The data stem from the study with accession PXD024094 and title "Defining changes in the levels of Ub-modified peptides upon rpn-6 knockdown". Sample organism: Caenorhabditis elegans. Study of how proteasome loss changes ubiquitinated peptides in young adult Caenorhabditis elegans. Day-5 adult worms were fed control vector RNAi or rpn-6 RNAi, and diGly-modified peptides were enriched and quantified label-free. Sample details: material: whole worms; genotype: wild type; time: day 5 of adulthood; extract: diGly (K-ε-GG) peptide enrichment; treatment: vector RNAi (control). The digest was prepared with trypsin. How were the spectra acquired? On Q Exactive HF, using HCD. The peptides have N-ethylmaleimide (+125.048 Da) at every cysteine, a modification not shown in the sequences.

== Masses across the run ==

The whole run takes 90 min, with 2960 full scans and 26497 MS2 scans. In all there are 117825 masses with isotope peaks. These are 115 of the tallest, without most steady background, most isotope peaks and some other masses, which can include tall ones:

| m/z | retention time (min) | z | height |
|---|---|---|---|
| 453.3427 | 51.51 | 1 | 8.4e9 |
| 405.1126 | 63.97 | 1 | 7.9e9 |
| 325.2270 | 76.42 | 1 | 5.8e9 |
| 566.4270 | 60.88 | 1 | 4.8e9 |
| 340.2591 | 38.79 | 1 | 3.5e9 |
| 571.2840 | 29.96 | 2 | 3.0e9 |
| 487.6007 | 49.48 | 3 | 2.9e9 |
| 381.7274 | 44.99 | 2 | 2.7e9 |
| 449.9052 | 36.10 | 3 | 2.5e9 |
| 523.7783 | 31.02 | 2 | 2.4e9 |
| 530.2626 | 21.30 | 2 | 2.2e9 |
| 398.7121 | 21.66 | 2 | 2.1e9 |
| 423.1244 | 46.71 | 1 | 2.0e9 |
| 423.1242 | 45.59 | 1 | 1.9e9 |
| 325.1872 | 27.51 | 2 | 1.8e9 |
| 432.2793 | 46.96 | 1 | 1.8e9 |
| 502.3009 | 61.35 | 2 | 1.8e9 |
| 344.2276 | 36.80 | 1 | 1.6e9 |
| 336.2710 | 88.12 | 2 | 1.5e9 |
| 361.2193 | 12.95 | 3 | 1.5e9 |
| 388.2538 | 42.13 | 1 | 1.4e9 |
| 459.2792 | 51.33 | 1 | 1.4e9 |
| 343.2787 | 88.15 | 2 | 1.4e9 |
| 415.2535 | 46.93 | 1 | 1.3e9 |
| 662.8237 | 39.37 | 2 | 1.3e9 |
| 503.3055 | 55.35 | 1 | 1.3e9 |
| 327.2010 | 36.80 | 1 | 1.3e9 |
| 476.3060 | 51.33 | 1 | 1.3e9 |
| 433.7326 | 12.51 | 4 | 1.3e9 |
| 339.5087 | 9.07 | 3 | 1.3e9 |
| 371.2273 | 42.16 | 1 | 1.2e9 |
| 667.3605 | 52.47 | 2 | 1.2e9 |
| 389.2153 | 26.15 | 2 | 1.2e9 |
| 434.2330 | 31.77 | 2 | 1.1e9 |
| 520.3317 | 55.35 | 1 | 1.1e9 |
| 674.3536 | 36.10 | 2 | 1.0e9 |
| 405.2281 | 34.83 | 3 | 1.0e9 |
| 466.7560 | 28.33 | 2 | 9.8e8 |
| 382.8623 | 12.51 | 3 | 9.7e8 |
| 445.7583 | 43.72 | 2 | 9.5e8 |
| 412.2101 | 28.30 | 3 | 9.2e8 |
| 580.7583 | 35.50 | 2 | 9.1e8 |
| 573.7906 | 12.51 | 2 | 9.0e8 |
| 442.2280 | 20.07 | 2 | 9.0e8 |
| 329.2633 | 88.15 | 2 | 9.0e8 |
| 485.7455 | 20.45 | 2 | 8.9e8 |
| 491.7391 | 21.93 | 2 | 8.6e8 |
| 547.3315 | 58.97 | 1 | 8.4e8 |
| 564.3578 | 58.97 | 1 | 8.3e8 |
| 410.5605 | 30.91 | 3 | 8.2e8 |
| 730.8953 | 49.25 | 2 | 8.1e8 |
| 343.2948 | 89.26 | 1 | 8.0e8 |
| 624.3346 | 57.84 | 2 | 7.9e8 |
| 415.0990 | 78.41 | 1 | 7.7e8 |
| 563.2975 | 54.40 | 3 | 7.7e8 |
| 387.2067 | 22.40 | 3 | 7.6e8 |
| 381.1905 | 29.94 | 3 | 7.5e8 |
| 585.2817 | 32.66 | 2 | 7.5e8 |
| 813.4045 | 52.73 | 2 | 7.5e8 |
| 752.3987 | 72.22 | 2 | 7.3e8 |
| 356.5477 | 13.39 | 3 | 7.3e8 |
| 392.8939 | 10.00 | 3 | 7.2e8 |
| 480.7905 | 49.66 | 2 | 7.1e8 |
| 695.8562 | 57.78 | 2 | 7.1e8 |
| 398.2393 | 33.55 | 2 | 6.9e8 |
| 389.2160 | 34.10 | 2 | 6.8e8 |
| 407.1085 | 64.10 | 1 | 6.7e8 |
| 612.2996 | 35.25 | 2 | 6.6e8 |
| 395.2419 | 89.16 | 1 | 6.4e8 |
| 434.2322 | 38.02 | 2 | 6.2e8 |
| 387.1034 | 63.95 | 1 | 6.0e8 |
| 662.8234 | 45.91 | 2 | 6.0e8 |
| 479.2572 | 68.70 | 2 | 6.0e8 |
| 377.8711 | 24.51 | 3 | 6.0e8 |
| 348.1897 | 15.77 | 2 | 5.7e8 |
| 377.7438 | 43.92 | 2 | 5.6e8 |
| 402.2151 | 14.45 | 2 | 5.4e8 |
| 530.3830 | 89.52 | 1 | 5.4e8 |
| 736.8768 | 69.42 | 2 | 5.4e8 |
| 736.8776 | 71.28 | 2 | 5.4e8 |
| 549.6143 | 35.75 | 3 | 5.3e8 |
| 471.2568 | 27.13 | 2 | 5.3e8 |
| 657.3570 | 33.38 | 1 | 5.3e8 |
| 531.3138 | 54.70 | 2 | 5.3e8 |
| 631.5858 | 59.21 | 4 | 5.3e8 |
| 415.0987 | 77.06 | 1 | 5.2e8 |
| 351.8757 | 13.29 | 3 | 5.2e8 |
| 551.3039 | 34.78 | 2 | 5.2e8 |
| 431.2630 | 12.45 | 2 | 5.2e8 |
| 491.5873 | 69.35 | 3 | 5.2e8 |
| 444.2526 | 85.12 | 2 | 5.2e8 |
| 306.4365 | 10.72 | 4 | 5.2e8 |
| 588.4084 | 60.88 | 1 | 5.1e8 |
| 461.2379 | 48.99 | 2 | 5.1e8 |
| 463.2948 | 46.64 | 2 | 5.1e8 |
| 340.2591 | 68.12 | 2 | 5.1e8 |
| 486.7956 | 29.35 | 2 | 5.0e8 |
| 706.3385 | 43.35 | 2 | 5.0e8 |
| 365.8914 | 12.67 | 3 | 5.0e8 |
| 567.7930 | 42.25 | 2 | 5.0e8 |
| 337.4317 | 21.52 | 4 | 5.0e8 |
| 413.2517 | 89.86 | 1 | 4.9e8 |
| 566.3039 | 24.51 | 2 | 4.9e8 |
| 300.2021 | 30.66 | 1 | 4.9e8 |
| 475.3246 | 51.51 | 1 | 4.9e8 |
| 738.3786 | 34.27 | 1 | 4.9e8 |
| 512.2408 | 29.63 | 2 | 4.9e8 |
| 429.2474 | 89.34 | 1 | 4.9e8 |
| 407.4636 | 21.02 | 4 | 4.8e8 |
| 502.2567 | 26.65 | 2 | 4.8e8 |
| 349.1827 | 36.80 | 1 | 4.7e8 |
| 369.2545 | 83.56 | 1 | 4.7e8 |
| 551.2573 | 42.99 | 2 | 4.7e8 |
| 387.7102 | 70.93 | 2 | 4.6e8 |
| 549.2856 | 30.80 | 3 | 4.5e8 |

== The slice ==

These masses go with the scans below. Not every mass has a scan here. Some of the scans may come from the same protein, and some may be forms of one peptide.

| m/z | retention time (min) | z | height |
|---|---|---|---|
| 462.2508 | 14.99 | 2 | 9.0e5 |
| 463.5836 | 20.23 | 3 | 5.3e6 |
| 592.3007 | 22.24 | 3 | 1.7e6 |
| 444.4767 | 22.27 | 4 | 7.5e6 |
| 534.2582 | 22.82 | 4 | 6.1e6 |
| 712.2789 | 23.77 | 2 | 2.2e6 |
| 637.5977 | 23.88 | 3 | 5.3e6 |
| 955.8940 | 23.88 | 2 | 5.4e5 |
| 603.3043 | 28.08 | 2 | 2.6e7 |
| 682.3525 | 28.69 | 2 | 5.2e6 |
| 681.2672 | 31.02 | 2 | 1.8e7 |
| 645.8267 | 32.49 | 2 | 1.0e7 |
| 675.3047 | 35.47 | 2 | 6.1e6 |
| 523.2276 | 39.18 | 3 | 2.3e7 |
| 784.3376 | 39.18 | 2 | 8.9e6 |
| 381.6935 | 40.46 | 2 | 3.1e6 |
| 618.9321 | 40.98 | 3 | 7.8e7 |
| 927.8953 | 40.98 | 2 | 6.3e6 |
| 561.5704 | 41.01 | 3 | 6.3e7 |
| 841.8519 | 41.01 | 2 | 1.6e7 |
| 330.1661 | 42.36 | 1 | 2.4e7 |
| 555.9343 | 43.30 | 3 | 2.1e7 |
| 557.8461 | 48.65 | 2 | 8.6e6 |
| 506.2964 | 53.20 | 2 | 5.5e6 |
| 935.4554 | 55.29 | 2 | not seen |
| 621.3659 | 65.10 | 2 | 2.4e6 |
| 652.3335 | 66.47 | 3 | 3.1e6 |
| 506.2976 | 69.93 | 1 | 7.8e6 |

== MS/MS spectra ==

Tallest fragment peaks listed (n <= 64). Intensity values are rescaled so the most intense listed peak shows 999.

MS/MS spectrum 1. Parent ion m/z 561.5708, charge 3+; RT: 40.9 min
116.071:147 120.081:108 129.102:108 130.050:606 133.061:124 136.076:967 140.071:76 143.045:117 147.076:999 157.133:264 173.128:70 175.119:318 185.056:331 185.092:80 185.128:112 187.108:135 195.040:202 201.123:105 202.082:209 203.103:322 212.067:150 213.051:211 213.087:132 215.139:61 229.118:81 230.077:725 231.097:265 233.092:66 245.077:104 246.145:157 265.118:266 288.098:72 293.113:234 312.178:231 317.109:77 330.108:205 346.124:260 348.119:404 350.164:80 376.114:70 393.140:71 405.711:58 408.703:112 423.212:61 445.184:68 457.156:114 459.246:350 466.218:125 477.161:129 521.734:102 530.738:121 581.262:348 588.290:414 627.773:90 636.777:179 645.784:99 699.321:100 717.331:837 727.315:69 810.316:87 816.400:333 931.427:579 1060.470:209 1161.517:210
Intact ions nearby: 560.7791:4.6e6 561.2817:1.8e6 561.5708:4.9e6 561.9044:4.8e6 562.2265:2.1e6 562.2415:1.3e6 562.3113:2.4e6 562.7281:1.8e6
Identified fragments: 175.119 y1+ +R, 312.178 y2+ +H, 459.246 y3+ +F, 588.290 y4+ +E, 717.331 y5+ +E, 816.400 y6+ +V, 408.703 y6++, 931.427 y7+ +D, 466.218 y7++, 1060.470 y8+ +E, 530.738 y8++, 1161.517 y9+ +T, 581.262 y9++, 645.784 y10++ +E, 727.315 y11++ +Y, 230.077 b2+ +DN, 393.140 b3+ +Y, 699.321 y5-H2O+, 350.164 y5-H2O++, 521.734 y8-H2O++, 636.777 y10-H2O++, 212.067 b2-H2O+, 213.051 b2-NH3+, 376.114 b3-NH3+, 202.082 a2+, 201.123 VE-CO internal, 203.103 ET-CO internal, 213.087 ET-H2O internal, 229.118 VE internal, 231.097 ET internal, 245.077 ED internal, 265.118 YE-CO internal, 293.113 YE internal, 346.124 TED internal, 120.081 imm. F, 136.076 imm. Y
Peptide candidates:
  DNYETEDVEEFHR: almost certain, 99%

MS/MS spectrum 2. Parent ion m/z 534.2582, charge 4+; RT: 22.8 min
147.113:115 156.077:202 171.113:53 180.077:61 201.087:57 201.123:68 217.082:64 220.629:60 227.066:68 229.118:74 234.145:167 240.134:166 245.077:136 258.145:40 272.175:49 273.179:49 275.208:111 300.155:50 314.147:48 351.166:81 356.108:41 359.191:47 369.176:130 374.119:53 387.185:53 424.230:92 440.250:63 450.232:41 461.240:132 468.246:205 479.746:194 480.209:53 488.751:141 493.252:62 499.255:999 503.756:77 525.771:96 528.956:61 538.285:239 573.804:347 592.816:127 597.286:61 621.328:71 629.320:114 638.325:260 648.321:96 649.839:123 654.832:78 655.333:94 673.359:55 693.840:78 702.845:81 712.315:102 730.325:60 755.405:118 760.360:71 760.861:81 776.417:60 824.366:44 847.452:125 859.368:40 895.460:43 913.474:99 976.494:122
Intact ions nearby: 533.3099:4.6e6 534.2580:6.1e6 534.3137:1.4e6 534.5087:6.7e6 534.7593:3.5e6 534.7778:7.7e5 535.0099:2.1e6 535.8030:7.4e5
Identified fragments: 147.113 y1+ +K, 275.208 y2+ +K, 648.321 y5+ +DEE, 776.417 y6+ +K, 847.452 y7+ +A, 424.230 y7++, 976.494 y8+ +E, 488.751 y8++, 538.285 y9++ +V, 359.191 y9+++, 573.804 y10++ +A, 638.325 y11++ +E, 702.845 y12++ +E, 760.360 y13++ +D, 258.145 b2+ +EK, 387.185 b3+ +E, 730.325 b6+ +VED, 859.368 b7+ +E, 479.746 y8-H2O++, 629.320 y11-H2O++, 693.840 y12-H2O++, 240.134 b2-H2O+, 369.176 b3-H2O+, 468.246 b4-H2O+, 597.286 b5-H2O+, 712.315 b6-H2O+, 171.113 AV internal, 201.087 EA internal, 201.123 EV-CO internal, 217.082 ED-CO internal, 227.066 ED-H2O internal, 229.118 EV internal, 245.077 ED internal, 300.155 EAV internal, 356.108 EDE-H2O internal, 374.119 EDE internal, 760.861 y13++ isotope
Peptide candidates:
  EKEVEDEEAVEAKDEEKK: almost certain, 99%

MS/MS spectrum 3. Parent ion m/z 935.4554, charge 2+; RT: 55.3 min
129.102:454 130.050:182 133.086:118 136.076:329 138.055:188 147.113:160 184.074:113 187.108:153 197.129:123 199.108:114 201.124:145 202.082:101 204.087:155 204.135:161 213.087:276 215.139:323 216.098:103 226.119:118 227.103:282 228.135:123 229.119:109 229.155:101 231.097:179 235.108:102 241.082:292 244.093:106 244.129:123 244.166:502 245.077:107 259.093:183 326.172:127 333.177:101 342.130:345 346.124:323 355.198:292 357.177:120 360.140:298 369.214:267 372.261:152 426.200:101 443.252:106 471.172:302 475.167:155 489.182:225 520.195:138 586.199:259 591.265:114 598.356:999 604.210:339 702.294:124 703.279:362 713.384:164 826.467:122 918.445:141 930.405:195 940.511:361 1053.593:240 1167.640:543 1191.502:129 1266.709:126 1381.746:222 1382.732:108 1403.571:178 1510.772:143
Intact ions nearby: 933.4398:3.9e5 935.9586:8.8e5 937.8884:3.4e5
Identified fragments: 147.113 y1+ +K, 244.166 y2+ +P, 372.261 y3+ +K, 598.356 y5+ +PE, 713.384 y6+ +D, 826.467 y7+ +L, 940.511 y8+ +N, 1053.593 y9+ +L, 1167.640 y10+ +N, 1266.709 y11+ +V, 1381.746 y12+ +D, 1510.772 y13+ +E, 130.050 b1+ +[+42.0106]-S, 259.093 b2+ +E, 360.140 b3+ +T, 489.182 b4+ +E, 604.210 b5+ +D, 703.279 b6+ +V, 930.405 b8+ +NL, 129.102 y1-H2O+, 241.082 b2-H2O+, 342.130 b3-H2O+, 471.172 b4-H2O+, 586.199 b5-H2O+, 231.097 a2+, 199.108 PE-CO internal, 201.124 LD-CO internal, 213.087 DP internal, 227.103 PE internal, 228.135 NL internal, 229.119 LD internal, 245.077 ED internal, 326.172 LDP internal, 346.124 TED internal, 355.198 PEK internal, 475.167 ETED internal
Peptide candidates:
  [+42.0106]-SETEDVNLNLDPEKPK: almost certain, 99%

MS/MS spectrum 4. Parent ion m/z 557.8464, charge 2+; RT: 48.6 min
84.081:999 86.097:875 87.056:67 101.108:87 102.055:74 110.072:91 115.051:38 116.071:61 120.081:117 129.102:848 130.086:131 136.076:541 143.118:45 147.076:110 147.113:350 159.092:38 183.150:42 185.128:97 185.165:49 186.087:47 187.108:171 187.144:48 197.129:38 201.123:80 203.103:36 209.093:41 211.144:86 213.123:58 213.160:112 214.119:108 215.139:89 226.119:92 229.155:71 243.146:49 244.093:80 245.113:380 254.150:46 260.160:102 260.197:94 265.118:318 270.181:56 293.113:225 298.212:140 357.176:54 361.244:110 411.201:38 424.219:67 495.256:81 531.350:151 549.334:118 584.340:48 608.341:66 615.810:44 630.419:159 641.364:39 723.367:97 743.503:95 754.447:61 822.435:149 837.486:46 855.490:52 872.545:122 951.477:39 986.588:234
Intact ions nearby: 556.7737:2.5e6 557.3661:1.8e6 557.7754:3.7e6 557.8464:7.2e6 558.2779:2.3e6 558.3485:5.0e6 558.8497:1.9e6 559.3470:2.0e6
Identified fragments: 147.113 y1+ +K, 260.197 y2+ +I, 361.244 y3+ +T, 531.350 y5+ +GI, 630.419 y6+ +V, 743.503 y7+ +I, 872.545 y8+ +E, 986.588 y9+ +N, 243.146 b2+ +KN, 584.340 b5+ +EIV, 641.364 b6+ +G, 754.447 b7+ +I, 855.490 b8+ +T, 129.102 y1-H2O+, 130.086 y1-NH3+, 226.119 b2-NH3+, 837.486 b8-H2O+, 101.108 a1+, 549.334 p-NH3++, 270.181 IVG internal, 357.176 NEI internal, 84.081 imm. K-NH3, 86.097 imm. L/I, 87.056 imm. N, 102.055 imm. E
Peptide candidates:
  KNEIVGITIK: almost certain, 99%

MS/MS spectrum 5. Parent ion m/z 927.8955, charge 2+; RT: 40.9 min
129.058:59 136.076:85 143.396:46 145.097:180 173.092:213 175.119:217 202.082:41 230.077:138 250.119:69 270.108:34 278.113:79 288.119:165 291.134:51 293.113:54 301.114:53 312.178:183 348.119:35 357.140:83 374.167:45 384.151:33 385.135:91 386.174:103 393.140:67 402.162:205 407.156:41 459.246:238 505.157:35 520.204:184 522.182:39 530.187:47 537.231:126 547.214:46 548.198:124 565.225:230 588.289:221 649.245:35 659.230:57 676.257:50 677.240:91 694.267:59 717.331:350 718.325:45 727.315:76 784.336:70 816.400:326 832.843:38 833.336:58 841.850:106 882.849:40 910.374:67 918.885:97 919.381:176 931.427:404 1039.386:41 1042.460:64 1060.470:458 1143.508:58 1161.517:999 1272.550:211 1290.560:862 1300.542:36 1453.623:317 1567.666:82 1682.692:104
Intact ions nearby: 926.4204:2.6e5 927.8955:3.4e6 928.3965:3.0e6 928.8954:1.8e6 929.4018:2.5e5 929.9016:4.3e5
Against scan 1, this peptide measures about 172.09 Da heavier. The two peak together, so the shorter may have broken off the longer in the ion source. Recurring here: scan 1's y3+, y4+, y5+, y6+, y7+, y8+, y9+ and y11++. Moved by the same mass: that scan's b2+ to 402.162 (b4+ here), b3+ to 565.225 (b5+ here).
Identified fragments: 175.119 y1+ +R, 312.178 y2+ +H, 459.246 y3+ +F, 588.289 y4+ +E, 717.331 y5+ +E, 816.400 y6+ +V, 931.427 y7+ +D, 1060.470 y8+ +E, 1161.517 y9+ +T, 1290.560 y10+ +E, 1453.623 y11+ +Y, 727.315 y11++, 1567.666 y12+ +N, 784.336 y12++, 1682.692 y13+ +D, 841.850 y13++, 173.092 b2+ +TA, 288.119 b3+ +D, 402.162 b4+ +N, 565.225 b5+ +Y, 694.267 b6+ +E, 1039.386 b9+ +TED, 1042.460 y8-H2O+, 1143.508 y9-H2O+, 1272.550 y10-H2O+, 832.843 y13-H2O++, 833.336 y13-NH3++, 270.108 b3-H2O+, 384.151 b4-H2O+, 385.135 b4-NH3+, 547.214 b5-H2O+, 548.198 b5-NH3+, 676.257 b6-H2O+, 677.240 b6-NH3+, 145.097 a2+, 374.167 a4+, 537.231 a5+, 918.885 p-H2O++, 919.381 p-NH3++, 202.082 DN-CO internal, 230.077 DN internal, 250.119 NY-CO internal, 278.113 NY internal, 293.113 YE internal, 301.114 ADN internal, 393.140 DNY internal, 407.156 NYE internal, 522.182 DNYE internal, 136.076 imm. Y
Peptide candidates:
  TADNYETEDVEEFHR: almost certain, 99%

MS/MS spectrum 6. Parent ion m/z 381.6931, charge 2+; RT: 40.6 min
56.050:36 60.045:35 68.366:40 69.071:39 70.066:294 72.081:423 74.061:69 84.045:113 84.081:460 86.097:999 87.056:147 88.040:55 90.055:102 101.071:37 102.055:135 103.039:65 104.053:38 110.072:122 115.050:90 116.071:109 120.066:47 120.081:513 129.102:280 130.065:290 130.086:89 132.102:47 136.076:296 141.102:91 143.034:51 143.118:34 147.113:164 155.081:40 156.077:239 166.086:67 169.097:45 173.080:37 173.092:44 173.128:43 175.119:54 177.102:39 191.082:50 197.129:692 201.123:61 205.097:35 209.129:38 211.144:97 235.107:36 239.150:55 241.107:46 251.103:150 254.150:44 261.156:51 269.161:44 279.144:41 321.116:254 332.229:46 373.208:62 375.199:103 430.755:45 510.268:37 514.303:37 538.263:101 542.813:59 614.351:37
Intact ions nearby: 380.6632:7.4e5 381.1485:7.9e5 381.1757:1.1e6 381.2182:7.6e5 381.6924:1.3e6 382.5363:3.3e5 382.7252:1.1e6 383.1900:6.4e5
Identified fragments: nothing assigned
Peptide candidates: unassigned

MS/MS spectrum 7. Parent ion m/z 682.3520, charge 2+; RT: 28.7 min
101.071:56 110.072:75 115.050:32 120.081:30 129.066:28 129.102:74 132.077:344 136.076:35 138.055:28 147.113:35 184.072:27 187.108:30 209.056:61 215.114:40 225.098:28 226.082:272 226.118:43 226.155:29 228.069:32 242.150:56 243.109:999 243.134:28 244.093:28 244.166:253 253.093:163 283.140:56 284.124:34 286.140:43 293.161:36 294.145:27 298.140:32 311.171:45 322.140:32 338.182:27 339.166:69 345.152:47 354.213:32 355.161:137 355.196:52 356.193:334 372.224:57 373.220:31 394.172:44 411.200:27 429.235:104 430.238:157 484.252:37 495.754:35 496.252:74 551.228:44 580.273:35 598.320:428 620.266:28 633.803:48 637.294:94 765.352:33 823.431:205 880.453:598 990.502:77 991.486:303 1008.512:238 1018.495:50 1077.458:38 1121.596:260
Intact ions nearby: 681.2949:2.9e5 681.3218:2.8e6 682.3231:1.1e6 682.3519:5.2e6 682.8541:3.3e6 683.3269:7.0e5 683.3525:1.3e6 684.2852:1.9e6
Identified fragments: 147.113 y1+ +K, 244.166 y2+ +P, 372.224 y3+ +Q, 598.320 y5+ +PE, 823.431 y7+ +PQ, 880.453 y8+ +G, 1008.512 y9+ +Q, 1121.596 y10+ +I, 243.109 b2+ +NQ, 356.193 b3+ +I, 484.252 b4+ +Q, 129.102 y1-H2O+, 226.155 y2-H2O+, 354.213 y3-H2O+, 355.196 y3-NH3+, 990.502 y9-H2O+, 991.486 y9-NH3+, 495.754 y9-H2O++, 225.098 b2-H2O+, 226.082 b2-NH3+, 338.182 b3-H2O+, 339.166 b3-NH3+, 215.114 a2+, 226.118 PQ internal, 242.150 QI internal, 283.140 QGP internal, 355.161 QPE internal, 411.200 QGPQ internal, 580.273 PQPEQ internal, 101.071 imm. Q
Peptide candidates:
  NQIQGPQPEQPK: almost certain, 99%

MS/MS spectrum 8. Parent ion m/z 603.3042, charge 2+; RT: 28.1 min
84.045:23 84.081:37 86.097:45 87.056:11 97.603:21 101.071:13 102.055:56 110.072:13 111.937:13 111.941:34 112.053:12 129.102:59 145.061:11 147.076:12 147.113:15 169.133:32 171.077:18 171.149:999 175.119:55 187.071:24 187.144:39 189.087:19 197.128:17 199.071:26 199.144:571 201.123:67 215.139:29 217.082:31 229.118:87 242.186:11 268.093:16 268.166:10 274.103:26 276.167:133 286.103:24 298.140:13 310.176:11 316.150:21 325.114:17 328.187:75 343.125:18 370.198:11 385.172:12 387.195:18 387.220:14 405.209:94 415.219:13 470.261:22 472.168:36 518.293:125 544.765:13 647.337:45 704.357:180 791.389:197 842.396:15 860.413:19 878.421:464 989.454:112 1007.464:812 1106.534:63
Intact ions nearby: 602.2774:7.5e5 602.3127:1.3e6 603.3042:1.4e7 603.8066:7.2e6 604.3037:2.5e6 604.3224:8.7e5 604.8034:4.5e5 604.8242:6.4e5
Identified fragments: 175.119 y1+ +R, 276.167 y2+ +T, 405.209 y3+ +E, 518.293 y4+ +I, 647.337 y5+ +E, 704.357 y6+ +G, 791.389 y7+ +S, 878.421 y8+ +S, 1007.464 y9+ +E, 1106.534 y10+ +V, 199.144 b2+ +VV, 328.187 b3+ +E, 415.219 b4+ +S, 387.195 y3-H2O+, 860.413 y8-H2O+, 989.454 y9-H2O+, 544.765 y10-H2O++, 310.176 b3-H2O+, 171.149 a2+, 145.061 SG internal, 187.071 GE internal, 189.087 ES-CO internal, 199.071 ES-H2O internal, 201.123 VE-CO internal, 217.082 ES internal, 229.118 VE internal, 274.103 SGE internal, 298.140 VES-H2O internal, 316.150 VES internal, 84.045 imm. E-H2O, 86.097 imm. L/I, 102.055 imm. E
Peptide candidates:
  VVESSGEIETR: almost certain, 99%

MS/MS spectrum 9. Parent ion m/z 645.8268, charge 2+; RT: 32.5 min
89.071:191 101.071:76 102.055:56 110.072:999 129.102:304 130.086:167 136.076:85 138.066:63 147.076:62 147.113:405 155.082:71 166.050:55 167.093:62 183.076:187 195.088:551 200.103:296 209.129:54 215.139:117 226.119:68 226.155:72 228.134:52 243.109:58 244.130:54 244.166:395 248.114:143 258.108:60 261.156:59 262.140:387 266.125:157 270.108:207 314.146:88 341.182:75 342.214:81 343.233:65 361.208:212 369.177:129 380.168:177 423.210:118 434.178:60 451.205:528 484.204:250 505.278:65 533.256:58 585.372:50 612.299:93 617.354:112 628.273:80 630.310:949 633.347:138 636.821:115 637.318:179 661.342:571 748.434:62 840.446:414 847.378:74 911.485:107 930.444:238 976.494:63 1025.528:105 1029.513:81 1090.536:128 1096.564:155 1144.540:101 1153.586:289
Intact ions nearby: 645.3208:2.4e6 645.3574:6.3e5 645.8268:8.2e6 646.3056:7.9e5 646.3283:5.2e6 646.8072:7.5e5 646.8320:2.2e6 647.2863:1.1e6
Identified fragments: 147.113 y1+ +K, 262.140 y2+ +D, 361.208 y3+ +V, 533.256 y5+ +GD, 630.310 y6+ +P, 840.446 y8+ +PL, 911.485 y9+ +A, 1025.528 y10+ +N, 1096.564 y11+ +A, 1153.586 y12+ +G, 195.088 b2+ +HG, 266.125 b3+ +A, 380.168 b4+ +N, 451.205 b5+ +A, 661.342 b7+ +PL, 930.444 b10+ +PGD, 1029.513 b11+ +V, 1144.540 b12+ +D, 129.102 y1-H2O+, 130.086 y1-NH3+, 244.130 y2-H2O+, 612.299 y6-H2O+, 248.114 b3-H2O+, 434.178 b5-NH3+, 167.093 a2+, 423.210 a5+, 633.347 a7+, 636.821 p-H2O++, 637.318 p-NH3++, 155.082 PG internal, 243.109 GAN internal, 270.108 PGD internal, 314.146 GANA internal, 369.177 PGDV internal, 484.204 PGDVD internal, 110.072 imm. H
Peptide candidates:
  HGANAPLPGDVDK: almost certain, 99%

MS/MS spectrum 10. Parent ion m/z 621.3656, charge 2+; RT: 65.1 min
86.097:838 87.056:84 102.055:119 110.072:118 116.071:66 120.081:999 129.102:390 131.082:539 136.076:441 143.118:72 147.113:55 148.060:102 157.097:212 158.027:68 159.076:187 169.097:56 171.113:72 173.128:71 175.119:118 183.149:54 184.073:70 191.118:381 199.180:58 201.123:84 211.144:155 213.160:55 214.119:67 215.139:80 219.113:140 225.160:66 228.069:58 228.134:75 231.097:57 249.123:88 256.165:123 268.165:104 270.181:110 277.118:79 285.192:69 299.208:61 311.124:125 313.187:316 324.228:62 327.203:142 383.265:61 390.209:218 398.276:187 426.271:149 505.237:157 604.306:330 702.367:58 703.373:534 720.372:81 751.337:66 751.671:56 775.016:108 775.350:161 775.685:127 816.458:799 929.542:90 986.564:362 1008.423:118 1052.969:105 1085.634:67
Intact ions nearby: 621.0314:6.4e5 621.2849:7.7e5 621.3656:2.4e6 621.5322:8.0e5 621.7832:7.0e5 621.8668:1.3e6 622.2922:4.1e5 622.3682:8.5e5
Identified fragments: 175.119 y1+ +R, 390.209 y4+ +SAG, 505.237 y5+ +D, 604.306 y6+ +V, 703.373 y7+ +V, 816.458 y8+ +I, 929.542 y9+ +I, 986.564 y10+ +G, 1085.634 y11+ +V, 157.097 b2+ +GV, 256.165 b3+ +V, 313.187 b4+ +G, 426.271 b5+ +I, 129.102 a2+, 285.192 a4+, 398.276 a5+, 131.082 SA-CO internal, 143.118 GI-CO internal, 159.076 SA internal, 171.113 GI internal, 213.160 IV internal, 270.181 VGI internal, 383.265 VGII internal, 86.097 imm. L/I
Peptide candidates:
  GVVGIIVVDSAGR: almost certain, 99%

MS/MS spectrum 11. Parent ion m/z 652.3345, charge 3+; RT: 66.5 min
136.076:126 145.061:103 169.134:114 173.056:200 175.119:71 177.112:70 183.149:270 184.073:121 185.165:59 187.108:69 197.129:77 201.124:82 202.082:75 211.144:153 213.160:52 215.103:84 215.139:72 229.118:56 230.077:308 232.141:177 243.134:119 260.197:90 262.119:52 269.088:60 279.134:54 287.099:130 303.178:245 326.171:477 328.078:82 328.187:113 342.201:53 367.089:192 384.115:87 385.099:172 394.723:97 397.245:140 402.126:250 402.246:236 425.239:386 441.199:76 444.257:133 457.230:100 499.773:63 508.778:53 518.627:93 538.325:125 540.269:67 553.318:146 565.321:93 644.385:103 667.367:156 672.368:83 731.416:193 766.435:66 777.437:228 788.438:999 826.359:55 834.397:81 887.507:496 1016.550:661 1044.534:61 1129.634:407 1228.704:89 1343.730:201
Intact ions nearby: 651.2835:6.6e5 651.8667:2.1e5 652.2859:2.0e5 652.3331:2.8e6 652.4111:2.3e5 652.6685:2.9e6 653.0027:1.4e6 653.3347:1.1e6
Identified fragments: 175.119 y1+ +R, 232.141 y2+ +G, 303.178 y3+ +A, 402.246 y4+ +V, 644.385 y5+ +K[+114.0429], 731.416 y6+ +S, 788.438 y7+ +G, 394.723 y7++, 887.507 y8+ +V, 444.257 y8++, 1016.550 y9+ +E, 508.778 y9++, 1129.634 y10+ +I, 565.321 y10++, 1228.704 y11+ +V, 1343.730 y12+ +D, 672.368 y12++, 777.437 y14++ +PI, 173.056 b2+ +GD, 287.099 b3+ +N, 402.126 b4+ +D, 826.359 b8+, 499.773 y9-H2O++, 269.088 b3-H2O+, 384.115 b4-H2O+, 385.099 b4-NH3+, 145.061 a2+, 183.149 PI-CO internal, 185.165 VI-CO internal, 187.108 DV-CO internal, 201.124 ID-CO internal, 202.082 DN-CO internal, 211.144 PI internal, 213.160 VI internal, 215.103 DV internal, 215.139 IE-CO internal, 229.118 ID internal, 230.077 DN internal, 243.134 IE internal, 326.171 DPI internal, 328.187 IDV internal, 342.201 VIE internal, 425.239 PIDV internal, 441.199 DPID internal, 457.230 DVIE internal, 538.325 PIDVI internal, 667.367 PIDVIE internal
Peptide candidates:
  GDNDPIDVIEVGSK[+114.0429]VAGR: almost certain, 99%

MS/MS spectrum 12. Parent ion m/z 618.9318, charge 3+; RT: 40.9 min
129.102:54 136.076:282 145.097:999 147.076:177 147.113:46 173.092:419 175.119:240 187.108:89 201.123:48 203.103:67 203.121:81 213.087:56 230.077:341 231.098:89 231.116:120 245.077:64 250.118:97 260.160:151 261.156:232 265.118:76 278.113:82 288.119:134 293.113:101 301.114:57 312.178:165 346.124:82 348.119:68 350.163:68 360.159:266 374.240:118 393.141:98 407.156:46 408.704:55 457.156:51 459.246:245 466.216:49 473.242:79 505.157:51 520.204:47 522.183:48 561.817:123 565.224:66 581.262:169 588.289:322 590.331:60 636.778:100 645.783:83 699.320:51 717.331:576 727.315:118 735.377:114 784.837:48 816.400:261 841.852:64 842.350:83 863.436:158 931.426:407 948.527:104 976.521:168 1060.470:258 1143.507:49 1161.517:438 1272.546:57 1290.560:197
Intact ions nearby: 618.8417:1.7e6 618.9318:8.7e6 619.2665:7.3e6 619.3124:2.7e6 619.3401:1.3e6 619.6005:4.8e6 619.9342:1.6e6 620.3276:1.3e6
Same neutral mass as scan 5, at another charge and at about the same time. Shared peaks include that scan's y5+, y6+, y7+, y8+, y9+, y10+, y11++ and y13++.
Identified fragments: 175.119 y1+ +R, 312.178 y2+ +H, 459.246 y3+ +F, 588.289 y4+ +E, 717.331 y5+ +E, 816.400 y6+ +V, 408.704 y6++, 931.426 y7+ +D, 466.216 y7++, 1060.470 y8+ +E, 1161.517 y9+ +T, 581.262 y9++, 1290.560 y10+ +E, 645.783 y10++, 727.315 y11++ +Y, 841.852 y13++ +DN, 173.092 b2+ +TA, 288.119 b3+ +D, 565.224 b5+ +NY, 699.320 y5-H2O+, 350.163 y5-H2O++, 1143.507 y9-H2O+, 1272.546 y10-H2O+, 636.778 y10-H2O++, 145.097 a2+, 203.103 ET-CO internal, 213.087 ET-H2O internal, 230.077 DN internal, 231.098 ET internal, 245.077 ED internal, 250.118 NY-CO internal, 265.118 YE-CO internal, 278.113 NY internal, 293.113 YE internal, 301.114 ADN internal, 346.124 TED internal, 393.141 DNY internal, 407.156 NYE internal, 522.183 DNYE internal, 136.076 imm. Y, 842.350 y13++ isotope
Peptide candidates:
  TADNYETEDVEEFHR: almost certain, 99%

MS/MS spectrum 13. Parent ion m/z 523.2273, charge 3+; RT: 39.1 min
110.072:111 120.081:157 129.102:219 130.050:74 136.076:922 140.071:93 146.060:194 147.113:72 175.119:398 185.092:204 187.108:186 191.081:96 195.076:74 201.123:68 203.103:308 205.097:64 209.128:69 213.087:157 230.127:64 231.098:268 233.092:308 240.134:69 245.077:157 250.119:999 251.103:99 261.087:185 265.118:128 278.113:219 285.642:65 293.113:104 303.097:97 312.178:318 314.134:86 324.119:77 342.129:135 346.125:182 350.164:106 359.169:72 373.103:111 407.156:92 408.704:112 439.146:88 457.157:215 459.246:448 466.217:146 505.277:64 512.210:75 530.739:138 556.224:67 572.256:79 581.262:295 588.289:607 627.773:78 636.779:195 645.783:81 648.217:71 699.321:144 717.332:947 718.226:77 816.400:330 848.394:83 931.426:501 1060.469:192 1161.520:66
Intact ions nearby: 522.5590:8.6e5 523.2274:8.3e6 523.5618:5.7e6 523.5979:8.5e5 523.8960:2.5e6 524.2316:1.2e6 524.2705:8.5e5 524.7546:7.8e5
Compared with scan 1, the neutral mass is about 115.03 Da lighter. The peaks in common include scan 1's y6++, y7+, y7++, y8+, y8++, y9+, y9++ and y10++. Shifted by that mass: that scan's b3+ to 278.113 (b2+ here).
Identified fragments: 175.119 y1+ +R, 312.178 y2+ +H, 459.246 y3+ +F, 230.127 y3++, 588.289 y4+ +E, 717.332 y5+ +E, 359.169 y5++, 816.400 y6+ +V, 408.704 y6++, 931.426 y7+ +D, 466.217 y7++, 1060.469 y8+ +E, 530.739 y8++, 1161.520 y9+ +T, 581.262 y9++, 645.783 y10++ +E, 278.113 b2+ +NY, 407.156 b3+ +E, 285.642 y4-H2O++, 699.321 y5-H2O+, 350.164 y5-H2O++, 572.256 y9-H2O++, 636.779 y10-H2O++, 261.087 b2-NH3+, 250.119 a2+, 203.103 ET-CO internal, 213.087 ET-H2O internal, 231.098 ET internal, 245.077 ED internal, 265.118 YE-CO internal, 293.113 YE internal, 346.125 TED internal, 110.072 imm. H, 120.081 imm. F, 136.076 imm. Y
Peptide candidates:
  NYETEDVEEFHR: almost certain, 99%

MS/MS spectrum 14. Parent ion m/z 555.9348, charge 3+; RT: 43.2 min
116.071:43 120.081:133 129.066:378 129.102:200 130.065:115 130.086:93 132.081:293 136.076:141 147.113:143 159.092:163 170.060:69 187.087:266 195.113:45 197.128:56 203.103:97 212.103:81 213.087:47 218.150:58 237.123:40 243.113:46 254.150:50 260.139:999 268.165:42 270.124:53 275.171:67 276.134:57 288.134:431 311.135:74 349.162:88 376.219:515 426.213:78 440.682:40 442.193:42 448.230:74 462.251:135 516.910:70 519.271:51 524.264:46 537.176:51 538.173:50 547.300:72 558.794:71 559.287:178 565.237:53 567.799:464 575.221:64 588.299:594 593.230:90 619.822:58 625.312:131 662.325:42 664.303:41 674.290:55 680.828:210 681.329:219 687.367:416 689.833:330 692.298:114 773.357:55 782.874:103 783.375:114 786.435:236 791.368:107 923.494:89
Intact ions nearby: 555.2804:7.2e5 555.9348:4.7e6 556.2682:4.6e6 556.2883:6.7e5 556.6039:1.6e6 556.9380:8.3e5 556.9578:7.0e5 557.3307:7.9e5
Identified fragments: 147.113 y1+ +K, 218.150 y2+ +A, 275.171 y3+ +G, 376.219 y4+ +T, 588.299 y6+ +PD, 687.367 y7+ +V, 786.435 y8+ +V, 923.494 y9+ +H, 462.251 y9++, 519.271 y10++ +N, 567.799 y11++ +P, 625.312 y12++ +D, 689.833 y13++ +E, 782.874 y14++ +W, 288.134 b2+ +TW, 440.682 b7++, 129.102 y1-H2O+, 130.086 y1-NH3+, 237.123 y5-H2O++, 558.794 y11-H2O++, 559.287 y11-NH3++, 680.828 y13-H2O++, 270.124 b2-H2O+, 260.139 a2+, 129.066 GA internal, 197.128 VP internal, 212.103 PN internal, 213.087 DP internal, 349.162 PNH internal, 442.193 PDTGA internal, 448.230 PNHV internal, 547.300 PNHVV internal, 159.092 imm. W, 681.329 y13-H2O++ isotope, 783.375 y14++ isotope
Peptide candidates:
  TWEDPNHVVPDTGAK: almost certain, 99%

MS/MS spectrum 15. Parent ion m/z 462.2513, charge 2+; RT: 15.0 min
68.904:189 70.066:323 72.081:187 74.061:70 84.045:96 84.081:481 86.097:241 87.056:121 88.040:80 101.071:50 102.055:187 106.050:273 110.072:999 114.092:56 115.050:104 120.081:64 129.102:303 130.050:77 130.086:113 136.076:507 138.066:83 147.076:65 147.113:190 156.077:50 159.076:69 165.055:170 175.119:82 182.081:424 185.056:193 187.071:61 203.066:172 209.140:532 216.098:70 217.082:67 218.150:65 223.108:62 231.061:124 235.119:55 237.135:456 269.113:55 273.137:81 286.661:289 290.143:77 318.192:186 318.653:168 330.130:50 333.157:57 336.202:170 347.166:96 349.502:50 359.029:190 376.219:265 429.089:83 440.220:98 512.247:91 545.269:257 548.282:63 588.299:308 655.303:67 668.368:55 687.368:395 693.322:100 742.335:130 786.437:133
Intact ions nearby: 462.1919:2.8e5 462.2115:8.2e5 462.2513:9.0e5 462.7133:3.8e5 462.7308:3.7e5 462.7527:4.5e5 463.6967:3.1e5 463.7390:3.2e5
Against scan 14, this peptide measures about 742.29 Da lighter. The peaks in common include scan 14's y1+, y2+, y4+, y6+, y7+ and y8+.
Identified fragments: 147.113 y1+ +K, 218.150 y2+ +A, 376.219 y4+ +TG, 588.299 y6+ +PD, 687.368 y7+ +V, 786.437 y8+ +V, 237.135 b2+ +HV, 336.202 b3+ +V, 548.282 b5+ +PD, 129.102 y1-H2O+, 130.086 y1-NH3+, 318.192 b3-H2O+, 209.140 a2+, 70.066 imm. P, 72.081 imm. V, 74.061 imm. T, 84.081 imm. K-NH3, 88.040 imm. D, 110.072 imm. H
Peptide candidates:
  HVVPDTGAK: almost certain, 99%

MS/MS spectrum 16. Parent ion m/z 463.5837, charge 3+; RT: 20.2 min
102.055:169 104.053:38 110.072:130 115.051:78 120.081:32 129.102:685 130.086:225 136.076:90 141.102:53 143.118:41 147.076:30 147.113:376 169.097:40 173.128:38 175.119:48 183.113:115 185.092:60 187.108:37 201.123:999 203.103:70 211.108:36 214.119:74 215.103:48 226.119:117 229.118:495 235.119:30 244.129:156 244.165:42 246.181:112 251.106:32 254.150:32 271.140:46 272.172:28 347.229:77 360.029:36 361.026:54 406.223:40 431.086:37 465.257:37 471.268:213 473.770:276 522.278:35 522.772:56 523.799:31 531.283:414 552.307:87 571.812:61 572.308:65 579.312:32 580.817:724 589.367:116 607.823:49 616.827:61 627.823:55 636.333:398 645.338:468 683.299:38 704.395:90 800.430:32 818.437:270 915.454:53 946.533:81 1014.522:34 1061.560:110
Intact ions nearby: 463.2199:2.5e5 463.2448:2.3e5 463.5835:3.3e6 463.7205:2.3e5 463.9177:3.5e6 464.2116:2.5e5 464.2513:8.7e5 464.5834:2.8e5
Identified fragments: 147.113 y1+ +K, 246.181 y2+ +V, 347.229 y3+ +T, 589.367 y4+ +K[+114.0429], 704.395 y5+ +D, 818.437 y6+ +N, 946.533 y7+ +K, 473.770 y7++, 1061.560 y8+ +D, 531.283 y8++, 580.817 y9++ +V, 645.338 y10++ +E, 229.118 b2+ +VE, 129.102 y1-H2O+, 130.086 y1-NH3+, 800.430 y6-H2O+, 465.257 y7-NH3++, 522.278 y8-H2O++, 522.772 y8-NH3++, 571.812 y9-H2O++, 572.308 y9-NH3++, 636.333 y10-H2O++, 211.108 b2-H2O+, 201.123 a2+, 187.108 VD-CO internal, 215.103 VD internal, 244.129 DK internal, 102.055 imm. E
Peptide candidates:
  VEVDKNDK[+114.0429]TVK: almost certain, 99%

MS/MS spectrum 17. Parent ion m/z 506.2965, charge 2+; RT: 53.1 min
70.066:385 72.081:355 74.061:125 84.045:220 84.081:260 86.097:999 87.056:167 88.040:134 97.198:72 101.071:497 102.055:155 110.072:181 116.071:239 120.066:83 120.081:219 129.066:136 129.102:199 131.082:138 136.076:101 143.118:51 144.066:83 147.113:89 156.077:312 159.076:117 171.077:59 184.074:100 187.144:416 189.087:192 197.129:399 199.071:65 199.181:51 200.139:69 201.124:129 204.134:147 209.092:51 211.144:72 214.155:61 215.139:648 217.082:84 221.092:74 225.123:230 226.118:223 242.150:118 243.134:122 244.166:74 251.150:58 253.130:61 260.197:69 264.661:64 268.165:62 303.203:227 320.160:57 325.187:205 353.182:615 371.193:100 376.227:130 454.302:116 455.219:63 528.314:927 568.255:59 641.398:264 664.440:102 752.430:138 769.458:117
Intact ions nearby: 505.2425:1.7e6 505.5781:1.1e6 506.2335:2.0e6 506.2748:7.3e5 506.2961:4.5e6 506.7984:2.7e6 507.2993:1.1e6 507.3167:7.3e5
Identified fragments: 147.113 y1+ +K, 204.134 y2+ +G, 303.203 y3+ +V, 528.314 y5+ +PQ, 264.661 y5++, 641.398 y6+ +L, 769.458 y7+ +Q, 243.134 b2+ +EI, 371.193 b3+ +Q, 129.102 y1-H2O+, 752.430 y7-NH3+, 225.123 b2-H2O+, 353.182 b3-H2O+, 102.055 a1+, 215.139 a2+, 211.144 LP internal, 214.155 IQ-CO internal, 226.118 PQ internal, 242.150 IQ internal, 325.187 PQV internal, 70.066 imm. P, 72.081 imm. V, 84.045 imm. E-H2O, 84.081 imm. K-NH3, 86.097 imm. L/I, 101.071 imm. Q
Peptide candidates:
  EIQLPQVGK: almost certain, 99%

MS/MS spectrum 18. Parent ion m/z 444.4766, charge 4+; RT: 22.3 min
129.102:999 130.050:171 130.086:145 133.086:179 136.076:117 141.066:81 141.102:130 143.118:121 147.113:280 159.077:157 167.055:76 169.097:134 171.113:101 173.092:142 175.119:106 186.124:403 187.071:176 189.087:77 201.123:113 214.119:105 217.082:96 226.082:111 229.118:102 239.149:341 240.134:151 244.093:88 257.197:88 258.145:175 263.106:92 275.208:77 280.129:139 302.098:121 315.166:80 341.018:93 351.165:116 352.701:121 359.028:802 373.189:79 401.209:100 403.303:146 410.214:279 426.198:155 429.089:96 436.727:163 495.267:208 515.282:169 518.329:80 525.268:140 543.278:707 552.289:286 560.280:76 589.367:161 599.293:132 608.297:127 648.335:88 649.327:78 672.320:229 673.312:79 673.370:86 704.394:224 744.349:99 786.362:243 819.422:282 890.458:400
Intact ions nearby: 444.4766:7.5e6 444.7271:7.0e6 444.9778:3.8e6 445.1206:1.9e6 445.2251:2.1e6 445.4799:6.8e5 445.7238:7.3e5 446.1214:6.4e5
Identified fragments: 147.113 y1+ +K, 275.208 y2+ +K, 403.303 y3+ +K, 518.329 y4+ +D, 589.367 y5+ +A, 704.394 y6+ +D, 352.701 y6++, 819.422 y7+ +D, 410.214 y7++, 890.458 y8+ +A, 495.267 y9++ +V, 552.289 y10++ +N, 258.145 b2+ +KE, 315.166 b3+ +G, 543.278 b5+ +EV, 672.320 b6+ +E, 786.362 b7+ +N, 129.102 y1-H2O+, 130.086 y1-NH3+, 257.197 y2-H2O+, 401.209 y7-H2O++, 436.727 y8-H2O++, 608.297 y11-NH3++, 240.134 b2-H2O+, 426.198 b4-H2O+, 525.268 b5-H2O+, 515.282 a5+, 143.118 VA-CO internal, 159.077 EG-CO internal, 171.113 VA internal, 186.124 NV-CO internal, 187.071 EG internal, 201.123 EV-CO internal, 214.119 NV internal, 226.082 EN-H2O internal, 229.118 EV internal, 244.093 EN internal, 302.098 ADD internal
Peptide candidates:
  KEGEVENVADDADKKK: almost certain, 99%

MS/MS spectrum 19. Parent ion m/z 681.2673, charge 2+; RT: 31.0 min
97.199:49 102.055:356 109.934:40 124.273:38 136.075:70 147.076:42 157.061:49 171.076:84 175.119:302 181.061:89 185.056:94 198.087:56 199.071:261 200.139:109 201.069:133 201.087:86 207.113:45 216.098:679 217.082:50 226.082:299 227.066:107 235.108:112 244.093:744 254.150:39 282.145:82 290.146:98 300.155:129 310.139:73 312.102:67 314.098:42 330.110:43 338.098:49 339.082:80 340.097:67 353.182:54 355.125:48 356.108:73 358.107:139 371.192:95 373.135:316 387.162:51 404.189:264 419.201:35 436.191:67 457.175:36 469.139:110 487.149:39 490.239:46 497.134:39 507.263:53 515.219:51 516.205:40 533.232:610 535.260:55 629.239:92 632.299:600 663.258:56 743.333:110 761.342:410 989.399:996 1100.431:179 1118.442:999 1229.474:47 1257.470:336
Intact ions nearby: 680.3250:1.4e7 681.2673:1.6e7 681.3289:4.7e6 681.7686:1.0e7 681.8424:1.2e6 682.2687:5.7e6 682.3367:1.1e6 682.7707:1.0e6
Identified fragments: 175.119 y1+ +R, 290.146 y2+ +D, 404.189 y3+ +N, 533.232 y4+ +E, 632.299 y5+ +V, 761.342 y6+ +E, 989.399 y7+ +C, 1118.442 y8+ +E, 244.093 b2+ +NE, 373.135 b3+ +E, 387.162 y3-NH3+, 515.219 y4-H2O+, 516.205 y4-NH3+, 743.333 y6-H2O+, 1100.431 y8-H2O+, 1229.474 y9-H2O+, 226.082 b2-H2O+, 227.066 b2-NH3+, 355.125 b3-H2O+, 356.108 b3-NH3+, 216.098 a2+, 330.110 EC-CO internal, 340.097 EC-H2O internal, 358.107 EC internal, 457.175 CEV internal, 469.139 EEC-H2O internal, 487.149 EEC internal, 102.055 imm. E
Peptide candidates:
  NEECEVENDR: almost certain, 99%

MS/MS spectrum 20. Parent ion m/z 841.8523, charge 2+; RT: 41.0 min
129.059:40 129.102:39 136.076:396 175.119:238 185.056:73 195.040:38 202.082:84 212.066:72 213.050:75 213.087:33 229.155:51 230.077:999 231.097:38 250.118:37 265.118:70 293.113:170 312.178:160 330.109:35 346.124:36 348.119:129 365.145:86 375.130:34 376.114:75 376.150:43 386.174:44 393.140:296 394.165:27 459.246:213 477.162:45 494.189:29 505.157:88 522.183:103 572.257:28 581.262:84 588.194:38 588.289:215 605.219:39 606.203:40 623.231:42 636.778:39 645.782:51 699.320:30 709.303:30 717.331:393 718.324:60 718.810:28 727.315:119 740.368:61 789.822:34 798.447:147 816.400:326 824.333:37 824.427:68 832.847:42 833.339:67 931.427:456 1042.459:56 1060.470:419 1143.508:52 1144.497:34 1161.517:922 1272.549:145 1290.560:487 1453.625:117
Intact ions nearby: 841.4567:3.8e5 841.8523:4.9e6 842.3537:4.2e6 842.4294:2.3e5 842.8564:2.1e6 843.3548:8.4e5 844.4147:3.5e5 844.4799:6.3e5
Same neutral mass as scan 1, at another charge and at about the same time. Shared peaks include that scan's y5+, y6+, y7+, y8+, y9+, y9++, y10++ and y11++.
Identified fragments: 175.119 y1+ +R, 312.178 y2+ +H, 459.246 y3+ +F, 588.289 y4+ +E, 717.331 y5+ +E, 816.400 y6+ +V, 931.427 y7+ +D, 1060.470 y8+ +E, 1161.517 y9+ +T, 581.262 y9++, 1290.560 y10+ +E, 645.782 y10++, 1453.625 y11+ +Y, 727.315 y11++, 230.077 b2+ +DN, 393.140 b3+ +Y, 522.183 b4+ +E, 623.231 b5+ +T, 699.320 y5-H2O+, 1042.459 y8-H2O+, 1143.508 y9-H2O+, 1144.497 y9-NH3+, 572.257 y9-H2O++, 1272.549 y10-H2O+, 636.778 y10-H2O++, 212.066 b2-H2O+, 213.050 b2-NH3+, 375.130 b3-H2O+, 376.114 b3-NH3+, 505.157 b4-NH3+, 605.219 b5-H2O+, 606.203 b5-NH3+, 202.082 a2+, 365.145 a3+, 494.189 a4+, 832.847 p-H2O++, 833.339 p-NH3++, 213.087 ET-H2O internal, 231.097 ET internal, 265.118 YE-CO internal, 293.113 YE internal, 346.124 TED internal, 136.076 imm. Y
Peptide candidates:
  DNYETEDVEEFHR: almost certain, 99%

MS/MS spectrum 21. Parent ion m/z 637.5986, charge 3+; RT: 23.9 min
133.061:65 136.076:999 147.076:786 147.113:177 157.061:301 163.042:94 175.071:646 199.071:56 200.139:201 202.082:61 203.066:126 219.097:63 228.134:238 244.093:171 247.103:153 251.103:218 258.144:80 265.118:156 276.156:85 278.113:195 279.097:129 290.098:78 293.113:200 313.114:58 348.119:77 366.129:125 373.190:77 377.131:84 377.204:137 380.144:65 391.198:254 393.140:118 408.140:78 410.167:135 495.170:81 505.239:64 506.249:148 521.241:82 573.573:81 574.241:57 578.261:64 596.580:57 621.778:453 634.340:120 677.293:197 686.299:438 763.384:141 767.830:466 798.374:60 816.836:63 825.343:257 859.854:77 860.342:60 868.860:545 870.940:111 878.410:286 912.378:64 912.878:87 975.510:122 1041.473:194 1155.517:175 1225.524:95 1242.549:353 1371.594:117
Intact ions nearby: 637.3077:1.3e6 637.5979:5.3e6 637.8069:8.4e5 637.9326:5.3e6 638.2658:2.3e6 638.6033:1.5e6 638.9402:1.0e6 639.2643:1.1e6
Identified fragments: 147.113 y1+ +K, 276.156 y2+ +E, 377.204 y3+ +T, 506.249 y4+ +E, 634.340 y5+ +K, 763.384 y6+ +E, 878.410 y7+ +D, 1041.473 y8+ +Y, 521.241 y8++, 1155.517 y9+ +N, 578.261 y9++, 1242.549 y10+ +S, 621.778 y10++, 1371.594 y11+ +E, 686.299 y11++, 767.830 y12++ +Y, 825.343 y13++ +D, 868.860 y14++ +S, 912.378 y15++ +S, 175.071 b2+ +SS, 377.131 b4+ +SD, 258.144 y2-H2O+, 373.190 y6-H2O++, 1225.524 y10-NH3+, 677.293 y11-H2O++, 816.836 y13-NH3++, 859.854 y14-H2O++, 860.342 y14-NH3++, 157.061 b2-H2O+, 244.093 b3-H2O+, 147.076 a2+, 202.082 SN internal, 203.066 SD internal, 251.103 DY-CO internal, 265.118 YE-CO internal, 278.113 NY internal, 279.097 DY internal, 290.098 SSD internal, 293.113 YE internal, 348.119 SDY-H2O internal, 366.129 SDY internal, 380.144 YES internal, 393.140 NYD internal, 408.140 DYE internal, 495.170 SDYE internal, 136.076 imm. Y, 912.878 y15++ isotope
Peptide candidates:
  SSSDYESNYDEKETEK: almost certain, 99%

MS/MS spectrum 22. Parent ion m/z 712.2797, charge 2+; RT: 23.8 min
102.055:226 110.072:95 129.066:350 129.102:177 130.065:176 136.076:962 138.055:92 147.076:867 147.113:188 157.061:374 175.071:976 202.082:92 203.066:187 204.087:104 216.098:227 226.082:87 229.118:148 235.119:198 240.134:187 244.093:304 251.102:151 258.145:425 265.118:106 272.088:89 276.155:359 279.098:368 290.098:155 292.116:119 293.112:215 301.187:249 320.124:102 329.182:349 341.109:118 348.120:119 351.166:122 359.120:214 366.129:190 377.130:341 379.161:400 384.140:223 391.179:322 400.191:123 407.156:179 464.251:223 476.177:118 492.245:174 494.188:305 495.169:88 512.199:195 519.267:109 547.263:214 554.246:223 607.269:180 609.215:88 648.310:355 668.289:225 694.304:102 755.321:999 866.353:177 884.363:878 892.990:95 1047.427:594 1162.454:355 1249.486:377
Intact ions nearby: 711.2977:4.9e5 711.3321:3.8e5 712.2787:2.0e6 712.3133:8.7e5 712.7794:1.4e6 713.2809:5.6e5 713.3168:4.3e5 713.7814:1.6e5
Relative to scan 21, the neutral mass is about 487.23 Da lighter. The peaks in common include scan 21's b2+, b4+, y1+ and y2+. Moved by the same mass: that scan's y7+ to 391.179 (y3+ here), y8+ to 554.246 (y4+ here), y9+ to 668.289 (y5+ here), y10+ to 755.321 (y6+ here), y11+ to 884.363 (y7+ here).
Identified fragments: 147.113 y1+ +K, 276.155 y2+ +E, 391.179 y3+ +D, 554.246 y4+ +Y, 668.289 y5+ +N, 755.321 y6+ +S, 884.363 y7+ +E, 1047.427 y8+ +Y, 1162.454 y9+ +D, 1249.486 y10+ +S, 175.071 b2+ +SS, 377.130 b4+ +SD, 129.102 y1-H2O+, 258.145 y2-H2O+, 866.353 y7-H2O+, 157.061 b2-H2O+, 244.093 b3-H2O+, 359.120 b4-H2O+, 147.076 a2+, 202.082 SN internal, 203.066 SD internal, 251.102 DY-CO internal, 265.118 YE-CO internal, 272.088 SSD-H2O internal, 279.098 DY internal, 290.098 SSD internal, 293.112 YE internal, 348.120 SDY-H2O internal, 366.129 SDY internal, 494.188 YESN internal, 495.169 SDYE internal, 102.055 imm. E, 136.076 imm. Y
Peptide candidates:
  SSSDYESNYDEK: almost certain, 99%

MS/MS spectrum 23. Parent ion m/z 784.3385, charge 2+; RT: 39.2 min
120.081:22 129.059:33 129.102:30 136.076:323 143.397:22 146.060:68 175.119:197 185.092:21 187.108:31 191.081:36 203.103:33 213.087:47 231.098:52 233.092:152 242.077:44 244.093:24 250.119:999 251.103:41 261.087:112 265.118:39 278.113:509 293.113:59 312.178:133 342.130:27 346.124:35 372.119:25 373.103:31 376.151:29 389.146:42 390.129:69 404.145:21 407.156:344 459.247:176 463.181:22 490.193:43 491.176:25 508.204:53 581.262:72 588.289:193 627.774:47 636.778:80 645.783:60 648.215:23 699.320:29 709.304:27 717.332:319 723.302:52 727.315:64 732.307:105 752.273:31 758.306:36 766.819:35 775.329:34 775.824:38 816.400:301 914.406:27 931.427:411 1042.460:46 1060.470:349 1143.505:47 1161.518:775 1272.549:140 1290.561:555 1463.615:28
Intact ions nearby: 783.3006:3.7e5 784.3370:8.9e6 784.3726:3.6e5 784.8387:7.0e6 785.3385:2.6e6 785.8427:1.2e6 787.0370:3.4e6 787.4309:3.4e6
The same neutral mass as scan 13, in a different charge state and at about the same time. Shared peaks include that scan's y4+, y5+, y6+, y7+, y8+, y9+, y9++ and y10++.
Identified fragments: 175.119 y1+ +R, 312.178 y2+ +H, 459.247 y3+ +F, 588.289 y4+ +E, 717.332 y5+ +E, 816.400 y6+ +V, 931.427 y7+ +D, 1060.470 y8+ +E, 1161.518 y9+ +T, 581.262 y9++, 1290.561 y10+ +E, 645.783 y10++, 727.315 y11++ +Y, 278.113 b2+ +NY, 407.156 b3+ +E, 508.204 b4+ +T, 752.273 b6+ +ED, 699.320 y5-H2O+, 914.406 y7-NH3+, 1042.460 y8-H2O+, 1143.505 y9-H2O+, 1272.549 y10-H2O+, 636.778 y10-H2O++, 261.087 b2-NH3+, 389.146 b3-H2O+, 390.129 b3-NH3+, 490.193 b4-H2O+, 491.176 b4-NH3+, 250.119 a2+, 775.329 p-H2O++, 775.824 p-NH3++, 203.103 ET-CO internal, 213.087 ET-H2O internal, 231.098 ET internal, 265.118 YE-CO internal, 293.113 YE internal, 346.124 TED internal, 120.081 imm. F, 136.076 imm. Y
Peptide candidates:
  NYETEDVEEFHR: almost certain, 99%

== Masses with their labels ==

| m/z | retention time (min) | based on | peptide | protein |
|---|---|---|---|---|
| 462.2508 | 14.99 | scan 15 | HVVPDTGAK | pyp-1 |
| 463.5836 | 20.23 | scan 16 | VEVDKNDK[+114.0429]TVK | hsp-90 |
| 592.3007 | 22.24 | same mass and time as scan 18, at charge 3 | KEGEVENVADDADKKK | hsp-90 |
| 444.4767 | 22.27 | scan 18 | KEGEVENVADDADKKK | hsp-90 |
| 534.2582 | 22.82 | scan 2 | EKEVEDEEAVEAKDEEKK | hsp-90 |
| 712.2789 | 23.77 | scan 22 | SSSDYESNYDEK | vit-5 (or a close relative) |
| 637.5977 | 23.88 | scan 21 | SSSDYESNYDEKETEK | vit-5 (or a close relative) |
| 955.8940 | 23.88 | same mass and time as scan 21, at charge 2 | SSSDYESNYDEKETEK | vit-5 (or a close relative) |
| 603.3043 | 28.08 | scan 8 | VVESSGEIETR | Prion-like-(Q/N-rich)-domain-bearing protein (B7FAR9) |
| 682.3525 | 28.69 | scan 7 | NQIQGPQPEQPK | Prion-like-(Q/N-rich)-domain-bearing protein (B7FAR9) |
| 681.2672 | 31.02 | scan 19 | NEECEVENDR | vit-5 (or a close relative) |
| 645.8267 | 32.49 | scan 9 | HGANAPLPGDVDK | pyp-1 |
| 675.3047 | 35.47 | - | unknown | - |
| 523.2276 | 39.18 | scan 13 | NYETEDVEEFHR | vit-5 (or a close relative) |
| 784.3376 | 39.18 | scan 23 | NYETEDVEEFHR | vit-5 (or a close relative) |
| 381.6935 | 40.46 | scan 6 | unknown | - |
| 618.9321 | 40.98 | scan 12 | TADNYETEDVEEFHR | vit-5 (or a close relative) |
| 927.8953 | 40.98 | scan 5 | TADNYETEDVEEFHR | vit-5 (or a close relative) |
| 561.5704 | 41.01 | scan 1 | DNYETEDVEEFHR | vit-5 (or a close relative) |
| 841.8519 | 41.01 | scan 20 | DNYETEDVEEFHR | vit-5 (or a close relative) |
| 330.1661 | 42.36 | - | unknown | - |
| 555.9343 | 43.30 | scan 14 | TWEDPNHVVPDTGAK | pyp-1 |
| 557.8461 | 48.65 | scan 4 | KNEIVGITIK | acaa-2 |
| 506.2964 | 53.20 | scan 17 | EIQLPQVGK | Prion-like-(Q/N-rich)-domain-bearing protein (B7FAR9) |
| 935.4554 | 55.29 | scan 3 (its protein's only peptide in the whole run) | [+42.0106]-SETEDVNLNLDPEKPK | unc-96 (rests on one peptide) |
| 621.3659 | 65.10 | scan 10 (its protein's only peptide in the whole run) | GVVGIIVVDSAGR | dyrb-1 (rests on one peptide) |
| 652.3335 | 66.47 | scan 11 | GDNDPIDVIEVGSK[+114.0429]VAGR | pyp-1 |
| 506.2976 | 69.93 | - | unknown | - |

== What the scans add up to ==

- Scans 1, 5, 12, 13, 19, 20, 21, 22 and 23: 6 peptides of Vitellogenin-5 (vit-5, P06125). These scans cover residues 1451-1465, 1471-1480 and 1502-1517 of its 1603 residues. Each could also come from a close relative.
- Scans 2, 16 and 18: 3 peptides of Heat shock protein 90 (hsp-90, Q18688). These scans cover residues 215-247 and 620-630 of its 702 residues.
- Scans 7, 8 and 17: 3 peptides of Prion-like-(Q/N-rich)-domain-bearing protein (CELE_Y43F8B.1, B7FAR9). These scans cover residues 356-367, 485-493 and 675-685 of its 711 residues.
- Scans 9, 11, 14 and 15: 4 peptides of Inorganic pyrophosphatase 1 (pyp-1, Q18680). These scans cover residues 243-275 and 409-421 of its 427 residues.